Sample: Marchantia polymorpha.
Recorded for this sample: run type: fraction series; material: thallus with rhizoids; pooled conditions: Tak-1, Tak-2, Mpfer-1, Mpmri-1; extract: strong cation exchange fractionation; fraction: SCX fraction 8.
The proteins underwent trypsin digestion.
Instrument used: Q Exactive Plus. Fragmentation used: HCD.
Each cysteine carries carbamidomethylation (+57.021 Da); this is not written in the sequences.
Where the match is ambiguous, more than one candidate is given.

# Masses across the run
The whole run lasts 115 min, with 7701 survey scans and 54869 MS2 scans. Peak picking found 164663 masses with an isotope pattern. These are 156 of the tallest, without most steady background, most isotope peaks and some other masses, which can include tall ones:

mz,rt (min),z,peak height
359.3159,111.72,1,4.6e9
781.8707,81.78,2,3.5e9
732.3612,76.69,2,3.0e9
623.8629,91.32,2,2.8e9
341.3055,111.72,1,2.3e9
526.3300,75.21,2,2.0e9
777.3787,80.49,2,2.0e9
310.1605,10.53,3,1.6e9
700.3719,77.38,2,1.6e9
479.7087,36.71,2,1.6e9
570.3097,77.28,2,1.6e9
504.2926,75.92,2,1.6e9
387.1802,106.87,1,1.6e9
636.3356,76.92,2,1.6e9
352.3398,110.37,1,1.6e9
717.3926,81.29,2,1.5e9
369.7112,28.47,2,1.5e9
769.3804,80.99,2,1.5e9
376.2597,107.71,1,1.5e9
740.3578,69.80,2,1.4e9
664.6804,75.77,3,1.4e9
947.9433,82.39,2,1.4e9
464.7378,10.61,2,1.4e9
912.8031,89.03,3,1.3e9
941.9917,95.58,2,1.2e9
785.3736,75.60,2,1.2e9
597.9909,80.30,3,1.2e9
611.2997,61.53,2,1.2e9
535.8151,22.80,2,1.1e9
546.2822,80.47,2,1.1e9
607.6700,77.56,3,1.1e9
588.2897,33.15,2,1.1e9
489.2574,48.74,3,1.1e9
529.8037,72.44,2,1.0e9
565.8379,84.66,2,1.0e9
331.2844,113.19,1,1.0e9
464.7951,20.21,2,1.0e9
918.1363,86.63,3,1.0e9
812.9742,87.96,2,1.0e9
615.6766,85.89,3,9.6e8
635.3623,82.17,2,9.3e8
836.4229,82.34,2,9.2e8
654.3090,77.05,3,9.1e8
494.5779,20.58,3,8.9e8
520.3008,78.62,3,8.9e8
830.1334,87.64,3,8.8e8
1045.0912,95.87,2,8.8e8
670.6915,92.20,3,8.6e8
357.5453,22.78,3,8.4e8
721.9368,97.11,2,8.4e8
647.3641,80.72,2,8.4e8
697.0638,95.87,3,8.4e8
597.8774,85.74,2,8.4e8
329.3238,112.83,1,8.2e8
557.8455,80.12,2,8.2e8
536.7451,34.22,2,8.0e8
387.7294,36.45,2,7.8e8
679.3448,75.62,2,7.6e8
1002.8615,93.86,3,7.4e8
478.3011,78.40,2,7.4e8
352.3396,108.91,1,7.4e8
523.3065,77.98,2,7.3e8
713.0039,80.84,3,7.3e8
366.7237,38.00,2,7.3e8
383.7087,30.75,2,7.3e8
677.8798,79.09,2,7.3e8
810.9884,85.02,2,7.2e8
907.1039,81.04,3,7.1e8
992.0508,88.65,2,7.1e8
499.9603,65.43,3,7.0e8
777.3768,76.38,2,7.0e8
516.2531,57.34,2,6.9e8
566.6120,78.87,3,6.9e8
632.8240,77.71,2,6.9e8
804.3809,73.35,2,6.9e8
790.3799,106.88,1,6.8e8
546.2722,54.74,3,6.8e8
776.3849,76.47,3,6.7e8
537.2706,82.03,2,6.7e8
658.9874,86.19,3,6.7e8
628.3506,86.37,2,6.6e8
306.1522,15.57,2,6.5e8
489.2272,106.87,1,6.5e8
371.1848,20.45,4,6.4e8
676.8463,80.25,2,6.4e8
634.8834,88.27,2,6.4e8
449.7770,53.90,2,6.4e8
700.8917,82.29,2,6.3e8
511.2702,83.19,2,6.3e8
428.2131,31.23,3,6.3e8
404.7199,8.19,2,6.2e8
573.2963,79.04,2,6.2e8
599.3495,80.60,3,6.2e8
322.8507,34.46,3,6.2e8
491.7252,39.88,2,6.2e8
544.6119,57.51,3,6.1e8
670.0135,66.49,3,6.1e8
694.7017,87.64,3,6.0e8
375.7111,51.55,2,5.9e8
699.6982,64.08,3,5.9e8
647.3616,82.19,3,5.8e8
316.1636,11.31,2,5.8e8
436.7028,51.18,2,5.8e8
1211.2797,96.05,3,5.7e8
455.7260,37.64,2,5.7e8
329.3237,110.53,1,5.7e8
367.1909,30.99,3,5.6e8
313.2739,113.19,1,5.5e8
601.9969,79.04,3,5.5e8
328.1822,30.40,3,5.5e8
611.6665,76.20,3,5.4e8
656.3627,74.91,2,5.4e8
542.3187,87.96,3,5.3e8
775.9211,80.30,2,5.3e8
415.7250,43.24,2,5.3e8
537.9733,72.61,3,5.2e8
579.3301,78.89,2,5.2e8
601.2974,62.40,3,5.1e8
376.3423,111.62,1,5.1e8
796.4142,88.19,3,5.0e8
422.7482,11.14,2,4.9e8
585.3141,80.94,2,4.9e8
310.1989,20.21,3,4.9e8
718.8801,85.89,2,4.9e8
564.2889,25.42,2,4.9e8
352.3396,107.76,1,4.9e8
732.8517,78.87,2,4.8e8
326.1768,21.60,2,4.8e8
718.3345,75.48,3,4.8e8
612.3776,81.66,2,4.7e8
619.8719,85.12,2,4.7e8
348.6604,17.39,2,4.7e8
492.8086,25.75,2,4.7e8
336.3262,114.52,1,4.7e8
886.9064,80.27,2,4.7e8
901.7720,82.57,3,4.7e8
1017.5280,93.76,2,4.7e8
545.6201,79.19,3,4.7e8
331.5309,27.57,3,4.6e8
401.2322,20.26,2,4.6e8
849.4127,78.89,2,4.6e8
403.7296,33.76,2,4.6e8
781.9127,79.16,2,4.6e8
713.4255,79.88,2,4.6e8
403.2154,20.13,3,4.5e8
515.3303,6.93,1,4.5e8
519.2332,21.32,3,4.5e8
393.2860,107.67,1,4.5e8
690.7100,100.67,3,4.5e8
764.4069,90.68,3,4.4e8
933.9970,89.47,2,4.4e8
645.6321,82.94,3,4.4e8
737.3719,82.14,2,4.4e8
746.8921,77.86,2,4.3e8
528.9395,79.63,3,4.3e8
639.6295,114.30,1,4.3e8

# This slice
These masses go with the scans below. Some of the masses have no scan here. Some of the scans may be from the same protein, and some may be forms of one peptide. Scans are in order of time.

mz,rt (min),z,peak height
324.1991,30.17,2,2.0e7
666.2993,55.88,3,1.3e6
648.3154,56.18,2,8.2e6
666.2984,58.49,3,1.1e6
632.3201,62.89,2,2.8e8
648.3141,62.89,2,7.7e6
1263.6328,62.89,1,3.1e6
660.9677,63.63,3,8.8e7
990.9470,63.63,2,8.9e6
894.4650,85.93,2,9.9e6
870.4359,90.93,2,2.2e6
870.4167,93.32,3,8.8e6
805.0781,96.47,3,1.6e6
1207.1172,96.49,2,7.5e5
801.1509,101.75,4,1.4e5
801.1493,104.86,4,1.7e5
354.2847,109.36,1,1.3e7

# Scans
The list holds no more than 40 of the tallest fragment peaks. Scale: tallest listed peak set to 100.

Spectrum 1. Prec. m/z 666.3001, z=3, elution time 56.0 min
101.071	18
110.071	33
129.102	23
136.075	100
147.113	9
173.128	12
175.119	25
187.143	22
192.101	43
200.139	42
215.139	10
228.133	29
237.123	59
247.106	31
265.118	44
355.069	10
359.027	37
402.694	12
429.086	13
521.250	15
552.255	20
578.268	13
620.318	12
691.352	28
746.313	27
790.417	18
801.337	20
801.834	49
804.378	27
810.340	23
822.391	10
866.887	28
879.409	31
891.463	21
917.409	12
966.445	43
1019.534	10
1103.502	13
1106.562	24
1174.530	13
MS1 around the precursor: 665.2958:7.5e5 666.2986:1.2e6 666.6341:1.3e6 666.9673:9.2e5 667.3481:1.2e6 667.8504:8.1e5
Fragment assignments: y1 (175.119); y4 (521.250); y5 (620.318); y6 (822.391); y7 (879.409); y8 (966.445); y9 (1103.502); y9++ (552.255); y10 (1174.530); y13++ (746.313); y14++ (810.340); y15++ (866.887); y16++ (917.409); b2 (265.118); y6-H2O (804.378); y6-H2O++ (402.694); y14-H2O++ (801.337); y14-NH3++ (801.834); b2-H2O (247.106); a2 (237.123); int TI-CO (187.143); int TI (215.139); imm Q (101.071); imm H (110.071); imm Y (136.075)
Top hit: YTIQDSDAHSGW[Oxidation]VSCVR, 0.90
From: Uncharacterized protein (AXG93_3096s1080, A0A176W725)

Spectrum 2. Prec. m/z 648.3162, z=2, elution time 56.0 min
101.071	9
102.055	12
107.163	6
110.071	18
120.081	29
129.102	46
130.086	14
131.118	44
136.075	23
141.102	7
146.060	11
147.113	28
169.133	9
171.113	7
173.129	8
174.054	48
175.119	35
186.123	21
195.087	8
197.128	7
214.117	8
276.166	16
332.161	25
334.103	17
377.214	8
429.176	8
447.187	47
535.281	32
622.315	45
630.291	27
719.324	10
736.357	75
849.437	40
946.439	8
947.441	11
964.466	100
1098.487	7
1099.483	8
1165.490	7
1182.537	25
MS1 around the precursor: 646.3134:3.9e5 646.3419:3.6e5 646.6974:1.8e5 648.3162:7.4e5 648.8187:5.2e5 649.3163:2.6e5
Fragment assignments: y1 (175.119); y2 (276.166); y3 (377.214); y5 (535.281); y6 (622.315); y7 (736.357); y8 (849.437); y9 (964.466); y10 (1182.537); b2 (332.161); b3 (447.187); y7-NH3 (719.324); y9-NH3 (947.441); b3-H2O (429.176); int W[Dioxidation]D (334.103)
Top hit: LW[Dioxidation]DLNSGTTTR, 0.90
From: Uncharacterized protein (AXG93_3096s1080, A0A176W725)

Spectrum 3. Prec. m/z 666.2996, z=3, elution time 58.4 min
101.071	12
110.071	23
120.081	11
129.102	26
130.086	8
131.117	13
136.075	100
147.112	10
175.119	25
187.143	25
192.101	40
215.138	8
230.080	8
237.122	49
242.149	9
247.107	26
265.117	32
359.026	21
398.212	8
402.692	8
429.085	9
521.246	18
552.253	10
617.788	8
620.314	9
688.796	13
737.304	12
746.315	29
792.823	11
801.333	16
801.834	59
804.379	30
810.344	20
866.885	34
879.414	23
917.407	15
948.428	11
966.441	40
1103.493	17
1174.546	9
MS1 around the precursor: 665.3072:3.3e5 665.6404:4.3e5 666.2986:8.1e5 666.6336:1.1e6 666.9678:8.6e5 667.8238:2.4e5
Same precursor as scan 1, but 2 min later. Recurring here: scan 1's y8, y9, y9++, y10, y13++, y14++, y15++ and y16++.
Fragment assignments: y1 (175.119); y4 (521.246); y5 (620.314); y7 (879.414); y8 (966.441); y9 (1103.493); y9++ (552.253); y10 (1174.546); y12++ (688.796); y13++ (746.315); y14++ (810.344); y15++ (866.885); y16++ (917.407); b2 (265.117); y6-H2O (804.379); y6-H2O++ (402.692); y8-H2O (948.428); y13-H2O++ (737.304); y14-H2O++ (801.333); y14-NH3++ (801.834); b2-H2O (247.107); a2 (237.122); int TI-CO (187.143); int TI (215.138); int IQ (242.149); imm Q (101.071); imm H (110.071); imm Y (136.075)
Top hit: YTIQDSDAHSGW[Oxidation]VSCVR, 0.75
From: Uncharacterized protein (AXG93_3096s1080, A0A176W725), if the peptide is right

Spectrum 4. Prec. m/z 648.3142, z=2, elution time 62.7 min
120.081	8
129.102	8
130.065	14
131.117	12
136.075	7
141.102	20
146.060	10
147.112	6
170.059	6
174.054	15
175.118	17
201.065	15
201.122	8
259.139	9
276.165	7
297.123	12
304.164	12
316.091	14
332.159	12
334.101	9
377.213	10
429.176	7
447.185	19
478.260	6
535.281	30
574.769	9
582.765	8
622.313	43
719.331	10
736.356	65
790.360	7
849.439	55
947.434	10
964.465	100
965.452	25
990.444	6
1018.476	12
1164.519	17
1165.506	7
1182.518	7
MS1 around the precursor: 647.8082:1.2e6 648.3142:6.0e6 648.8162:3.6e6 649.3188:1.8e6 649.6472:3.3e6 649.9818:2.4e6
The same precursor as scan 2, but 7 min later. Shared peaks include that scan's y1, y2, y3, y5, y6, y7, y8 and y9.
Fragment assignments: y1 (175.118); y2 (276.165); y3 (377.213); y4 (478.260); y5 (535.281); y6 (622.313); y7 (736.356); y8 (849.439); y9 (964.465); b2 (332.159); b3 (447.185); y2-NH3 (259.139); y7-NH3 (719.331); y9-NH3 (947.434); y10-H2O (1164.519); y10-NH3 (1165.506); y10-H2O++ (582.765); b3-H2O (429.176); a2 (304.164); int W[Dioxidation]D (334.101)
Top hit: LW[Dioxidation]DLNSGTTTR, 0.90
From: Uncharacterized protein (AXG93_3096s1080, A0A176W725)

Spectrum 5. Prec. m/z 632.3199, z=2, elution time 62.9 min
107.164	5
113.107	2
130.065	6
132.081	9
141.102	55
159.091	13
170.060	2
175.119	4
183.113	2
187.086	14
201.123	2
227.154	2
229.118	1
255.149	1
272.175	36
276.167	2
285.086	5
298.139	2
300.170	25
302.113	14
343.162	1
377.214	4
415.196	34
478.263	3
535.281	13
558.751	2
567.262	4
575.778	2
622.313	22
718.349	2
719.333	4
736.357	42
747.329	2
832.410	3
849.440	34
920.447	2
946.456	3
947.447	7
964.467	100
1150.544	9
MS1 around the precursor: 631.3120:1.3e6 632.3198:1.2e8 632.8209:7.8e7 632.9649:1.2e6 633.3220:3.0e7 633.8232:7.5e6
Relative to scan 4, this peptide measures about 31.99 Da lighter. Shared peaks include scan 4's y2, y3, y4, y5, y6, y7, y8 and y9. Moved by the same mass: that scan's b2 to 300.170, b3 to 415.196.
Fragment assignments: y1 (175.119); y2 (276.167); y3 (377.214); y4 (478.263); y5 (535.281); y6 (622.313); y7 (736.357); y8 (849.440); y9 (964.467); y10 (1150.544); y10++ (575.778); b2 (300.170); b3 (415.196); y7-H2O (718.349); y7-NH3 (719.333); y8-NH3 (832.410); y9-H2O (946.456); y9-NH3 (947.447); y10-NH3++ (567.262); a2 (272.175); int DL-CO (201.123); int DL (229.118); int WD (302.113); int DLN (343.162); imm W (159.091)
Top hit: LWDLNSGTTTR, 0.99
From: Uncharacterized protein (AXG93_3096s1080, A0A176W725)

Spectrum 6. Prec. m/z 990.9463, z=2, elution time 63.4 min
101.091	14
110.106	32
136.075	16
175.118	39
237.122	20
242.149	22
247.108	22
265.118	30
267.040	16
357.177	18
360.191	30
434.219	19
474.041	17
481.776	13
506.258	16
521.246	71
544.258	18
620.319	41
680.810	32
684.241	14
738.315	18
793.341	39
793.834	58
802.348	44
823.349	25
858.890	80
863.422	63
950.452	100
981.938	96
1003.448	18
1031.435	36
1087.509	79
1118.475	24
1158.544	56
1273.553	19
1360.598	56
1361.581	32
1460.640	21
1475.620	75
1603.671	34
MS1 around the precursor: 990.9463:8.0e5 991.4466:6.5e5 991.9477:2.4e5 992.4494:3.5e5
Compared with scan 1, the neutral mass is about 16.00 Da lighter. Shared peaks include that scan's b2, y1, y4 and y5. Moved by the same mass, divided by the ion's charge: scan 1's y7 to 863.422, y8 to 950.452, y9 to 1087.509, y9++ to 544.258, y10 to 1158.544.
Fragment assignments: y1 (175.118); y3 (434.219); y4 (521.246); y5 (620.319); y7 (863.422); y8 (950.452); y9 (1087.509); y9++ (544.258); y10 (1158.544); y11 (1273.553); y12 (1360.598); y12++ (680.810); y13 (1475.620); y13++ (738.315); y14 (1603.671); y14++ (802.348); y15++ (858.890); b2 (265.118); b4 (506.258); b7 (823.349); b9 (1031.435); b10 (1118.475); b12 (1361.581); b13 (1460.640); y14-H2O++ (793.341); y14-NH3++ (793.834); b2-H2O (247.108); b3-H2O (360.191); a2 (237.122); a9 (1003.448); prec-H2O++ (981.938); int IQ (242.149); int IQD (357.177); imm Y (136.075)
Top hit: YTIQDSDAHSGWVSCVR, 0.99
From: Uncharacterized protein (AXG93_3096s1080, A0A176W725)

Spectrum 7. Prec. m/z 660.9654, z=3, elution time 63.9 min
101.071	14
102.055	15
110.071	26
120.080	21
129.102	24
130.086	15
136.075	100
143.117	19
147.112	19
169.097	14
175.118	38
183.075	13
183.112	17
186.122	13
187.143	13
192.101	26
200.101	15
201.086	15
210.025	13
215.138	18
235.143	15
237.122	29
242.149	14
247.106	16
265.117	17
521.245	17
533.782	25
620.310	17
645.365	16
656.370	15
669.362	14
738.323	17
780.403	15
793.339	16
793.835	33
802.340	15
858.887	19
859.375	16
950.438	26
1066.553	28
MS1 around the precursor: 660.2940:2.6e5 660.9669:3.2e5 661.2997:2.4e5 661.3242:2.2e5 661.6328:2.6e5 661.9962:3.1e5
The same neutral mass as scan 6, at another charge and at about the same time. Recurring here: scan 6's b2, y1, y4, y5, y8, y13++, y14++ and y15++.
Fragment assignments: y1 (175.118); y4 (521.245); y5 (620.310); y8 (950.438); y13++ (738.323); y14++ (802.340); y15++ (858.887); b2 (265.117); y14-H2O++ (793.339); y14-NH3++ (793.835); b2-H2O (247.106); a2 (237.122); int TI-CO (187.143); int TI (215.138); int IQ (242.149); imm Q (101.071); imm H (110.071); imm Y (136.075)
Top hit: YTIQDSDAHSGWVSCVR, 0.90
From: Uncharacterized protein (AXG93_3096s1080, A0A176W725)

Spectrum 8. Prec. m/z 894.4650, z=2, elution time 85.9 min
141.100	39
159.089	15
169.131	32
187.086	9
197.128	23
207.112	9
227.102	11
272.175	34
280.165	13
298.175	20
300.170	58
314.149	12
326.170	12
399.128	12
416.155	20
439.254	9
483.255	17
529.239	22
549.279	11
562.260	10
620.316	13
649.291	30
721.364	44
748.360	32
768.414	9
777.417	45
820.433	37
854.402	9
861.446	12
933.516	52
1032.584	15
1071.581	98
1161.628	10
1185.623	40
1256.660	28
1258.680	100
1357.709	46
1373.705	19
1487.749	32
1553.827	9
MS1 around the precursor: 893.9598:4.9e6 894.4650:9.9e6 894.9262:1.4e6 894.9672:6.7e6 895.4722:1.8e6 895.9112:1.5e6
Fragment assignments: y5 (562.260); y6 (649.291); y7 (748.360); y8 (861.446); y10 (1071.581); y11 (1185.623); y12 (1256.660); y13 (1357.709); y15 (1553.827); y15++ (777.417); y12-NH3++ (620.316); y15-H2O++ (768.414); b3-H2O (314.149); a2 (207.112); int PVT-H2O (280.165); int PVT (298.175); int GGWD (416.155); int PVTAN (483.255); imm W (159.089)
Top hit: FSPVTANPLIVSGGWDK, 0.90
From: Uncharacterized protein (AXG93_3096s1080, A0A176W725)
Apparently also in the isolation window: IWNDPEVLVTATCIR (2+), giving b2 (300.170); b4 (529.239); y4 (549.279); y6 (721.364); y7 (820.433); b7 (854.402); y8 (933.516); y9 (1032.584); y10 (1161.628); y11 (1258.680); y12 (1373.705); y13 (1487.749)

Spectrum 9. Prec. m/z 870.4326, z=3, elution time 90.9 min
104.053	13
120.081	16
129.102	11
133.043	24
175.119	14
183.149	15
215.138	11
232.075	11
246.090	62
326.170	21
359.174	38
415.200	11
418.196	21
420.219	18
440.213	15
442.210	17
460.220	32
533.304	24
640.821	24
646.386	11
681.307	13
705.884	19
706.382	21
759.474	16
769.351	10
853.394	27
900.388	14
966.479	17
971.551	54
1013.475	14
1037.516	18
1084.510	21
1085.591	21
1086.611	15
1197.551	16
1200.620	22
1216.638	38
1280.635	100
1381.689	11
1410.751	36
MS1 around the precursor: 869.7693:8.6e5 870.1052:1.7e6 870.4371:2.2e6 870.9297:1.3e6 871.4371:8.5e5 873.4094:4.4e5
Fragment assignments: y1 (175.119); y4 (420.219); y5 (533.304); y6 (646.386); y7 (759.474); y9 (971.551); y10 (1085.591); y11 (1200.620); y13 (1410.751); y13++ (705.884); b6 (681.307); b8 (853.394); b9 (966.479); b10 (1037.516); b11 (1197.551); b8-H2O++ (418.196); int PLD (326.170); int PLDN (440.213); int IACP (442.210); imm C(cam) (133.043); y13++ 13C (706.382)
Top hit: GHSNWVTAIACPLDNPDLILSASR as its M+2 isotope, 0.90
From: Uncharacterized protein (AXG93_3096s1080, A0A176W725)

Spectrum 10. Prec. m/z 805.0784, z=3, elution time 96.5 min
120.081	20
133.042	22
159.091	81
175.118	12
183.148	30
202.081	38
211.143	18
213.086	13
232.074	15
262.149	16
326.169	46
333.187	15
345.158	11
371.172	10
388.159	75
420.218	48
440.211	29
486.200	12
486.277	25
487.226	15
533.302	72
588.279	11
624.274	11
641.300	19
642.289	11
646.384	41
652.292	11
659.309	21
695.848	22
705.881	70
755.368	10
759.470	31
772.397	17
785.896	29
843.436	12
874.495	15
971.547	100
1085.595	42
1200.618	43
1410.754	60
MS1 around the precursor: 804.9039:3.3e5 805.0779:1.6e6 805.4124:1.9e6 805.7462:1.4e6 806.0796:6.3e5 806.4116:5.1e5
Fragment assignments: y1 (175.118); y2 (262.149); y3 (333.187); y4 (420.218); y5 (533.302); y6 (646.384); y7 (759.470); y8 (874.495); y9 (971.547); y9++ (486.277); y10 (1085.595); y11 (1200.618); y13 (1410.754); y13++ (705.881); y14++ (785.896); b2 (202.081); b3 (388.159); b4 (487.226); b5 (588.279); b6 (659.309); b7 (772.397); b8 (843.436); b6-H2O (641.300); b6-NH3 (642.289); b7-NH3 (755.368); int PL-CO (183.148); int PL (211.143); int PD (213.086); int AC (232.074); int PLD (326.169); int IAC (345.158); int CPL (371.172); int PLDN (440.211); int CPLD (486.200); int PLDNPD (652.292); imm C(cam) (133.042); imm W (159.091)
Top hit: SNWVTAIACPLDNPDLILSASR, 0.99
From: Uncharacterized protein (AXG93_3096s1080, A0A176W725)

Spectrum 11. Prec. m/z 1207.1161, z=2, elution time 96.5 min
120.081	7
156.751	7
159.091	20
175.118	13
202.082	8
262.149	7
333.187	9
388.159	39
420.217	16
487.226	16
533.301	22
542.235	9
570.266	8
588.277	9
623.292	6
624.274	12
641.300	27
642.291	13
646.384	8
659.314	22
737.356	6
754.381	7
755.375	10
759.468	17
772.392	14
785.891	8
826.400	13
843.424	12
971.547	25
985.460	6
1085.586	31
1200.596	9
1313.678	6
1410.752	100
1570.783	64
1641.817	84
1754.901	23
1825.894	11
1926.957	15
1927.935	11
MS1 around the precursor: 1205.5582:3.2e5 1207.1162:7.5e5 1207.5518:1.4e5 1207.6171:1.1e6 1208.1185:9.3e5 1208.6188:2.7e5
The same neutral mass as scan 10, in a different charge state and at about the same time. Shared peaks include that scan's y4, y5, y6, y7, y9, y10, y13 and y14++.
Fragment assignments: y1 (175.118); y2 (262.149); y3 (333.187); y4 (420.217); y5 (533.301); y6 (646.384); y7 (759.468); y9 (971.547); y10 (1085.586); y13 (1410.752); y14 (1570.783); y14++ (785.891); y15 (1641.817); y16 (1754.901); b2 (202.082); b3 (388.159); b4 (487.226); b5 (588.277); b6 (659.314); b7 (772.392); b8 (843.424); b5-H2O (570.266); b6-H2O (641.300); b6-NH3 (642.291); b7-H2O (754.381); b7-NH3 (755.375); b8-NH3 (826.400); b9-H2O (985.460); imm W (159.091)
Top hit: SNWVTAIACPLDNPDLILSASR, 0.99
From: Uncharacterized protein (AXG93_3096s1080, A0A176W725)

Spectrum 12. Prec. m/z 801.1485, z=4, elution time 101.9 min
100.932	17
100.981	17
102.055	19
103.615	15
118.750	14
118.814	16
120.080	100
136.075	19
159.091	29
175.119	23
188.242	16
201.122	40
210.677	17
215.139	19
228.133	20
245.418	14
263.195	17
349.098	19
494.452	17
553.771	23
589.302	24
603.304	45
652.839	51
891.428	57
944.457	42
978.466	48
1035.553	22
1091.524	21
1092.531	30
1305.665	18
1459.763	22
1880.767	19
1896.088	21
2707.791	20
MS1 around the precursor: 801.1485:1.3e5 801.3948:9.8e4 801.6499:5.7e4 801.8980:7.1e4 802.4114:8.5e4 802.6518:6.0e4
Fragment assignments: y1 (175.119); y8 (891.428); y9 (978.466); b2 (215.139); b10++ (553.771); b11++ (603.304); b12++ (652.839); int IS (201.122); int VQ (228.133); imm F (120.080); imm W (159.091)
Top hit: LTGHAHFVQDVVISSDGQFALSGSWDGTLR as its M+1 isotope, 0.55
From: Uncharacterized protein (AXG93_3096s1080, A0A176W725), if the peptide is right

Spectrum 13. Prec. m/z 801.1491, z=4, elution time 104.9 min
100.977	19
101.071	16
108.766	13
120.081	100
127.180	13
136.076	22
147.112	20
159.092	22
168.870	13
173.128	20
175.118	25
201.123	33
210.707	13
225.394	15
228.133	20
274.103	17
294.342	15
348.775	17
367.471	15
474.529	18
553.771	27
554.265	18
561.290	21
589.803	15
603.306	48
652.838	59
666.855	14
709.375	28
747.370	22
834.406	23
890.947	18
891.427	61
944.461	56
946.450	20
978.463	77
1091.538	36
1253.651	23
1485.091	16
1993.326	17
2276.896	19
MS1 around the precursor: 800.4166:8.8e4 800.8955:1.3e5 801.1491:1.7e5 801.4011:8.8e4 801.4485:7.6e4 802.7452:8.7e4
Fragment assignments: y1 (175.118); y5 (561.290); y6 (747.370); y7 (834.406); y8 (891.427); y9 (978.463); y10 (1091.538); b10++ (553.771); b11++ (603.306); b12++ (652.838); b13++ (709.375); b18++ (946.450); int IS-CO (173.128); int IS (201.123); int VQ (228.133); int DGT (274.103); imm Q (101.071); imm F (120.081); imm W (159.092)
Top hit: LTGHAHFVQDVVISSDGQFALSGSWDGTLR as its M+1 isotope, 0.90
From: Uncharacterized protein (AXG93_3096s1080, A0A176W725)

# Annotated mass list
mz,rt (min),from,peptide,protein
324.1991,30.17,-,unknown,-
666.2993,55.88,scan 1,YTIQDSDAHSGW[Oxidation]VSCVR,Uncharacterized protein (A0A176W725)
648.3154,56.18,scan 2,LW[Dioxidation]DLNSGTTTR,Uncharacterized protein (A0A176W725)
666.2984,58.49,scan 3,YTIQDSDAHSGW[Oxidation]VSCVR (uncertain),"Uncharacterized protein (A0A176W725), if the peptide is right"
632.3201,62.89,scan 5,LWDLNSGTTTR,Uncharacterized protein (A0A176W725)
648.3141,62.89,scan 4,LW[Dioxidation]DLNSGTTTR,Uncharacterized protein (A0A176W725)
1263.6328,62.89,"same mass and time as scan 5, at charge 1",LWDLNSGTTTR,Uncharacterized protein (A0A176W725)
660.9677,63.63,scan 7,YTIQDSDAHSGWVSCVR,Uncharacterized protein (A0A176W725)
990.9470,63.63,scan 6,YTIQDSDAHSGWVSCVR,Uncharacterized protein (A0A176W725)
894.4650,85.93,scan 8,FSPVTANPLIVSGGWDK,Uncharacterized protein (A0A176W725)
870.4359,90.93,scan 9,GHSNWVTAIACPLDNPDLILSASR as its M+2 isotope,Uncharacterized protein (A0A176W725)
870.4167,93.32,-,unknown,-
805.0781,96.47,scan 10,SNWVTAIACPLDNPDLILSASR,Uncharacterized protein (A0A176W725)
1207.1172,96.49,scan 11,SNWVTAIACPLDNPDLILSASR,Uncharacterized protein (A0A176W725)
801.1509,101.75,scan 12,LTGHAHFVQDVVISSDGQFALSGSWDGTLR as its M+1 isotope (uncertain),"Uncharacterized protein (A0A176W725), if the peptide is right"
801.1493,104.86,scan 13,LTGHAHFVQDVVISSDGQFALSGSWDGTLR as its M+1 isotope,Uncharacterized protein (A0A176W725)
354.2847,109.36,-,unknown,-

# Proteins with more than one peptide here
- Scans 1, 2, 4, 5, 6, 7, 8, 9, 10, 11 and 13: 6 peptides of Uncharacterized protein (AXG93_3096s1080, A0A176W725). These scans cover residues 13-36, 59-99 and 140-173 of its 316 residues. Scans 3 and 12 may belong here too.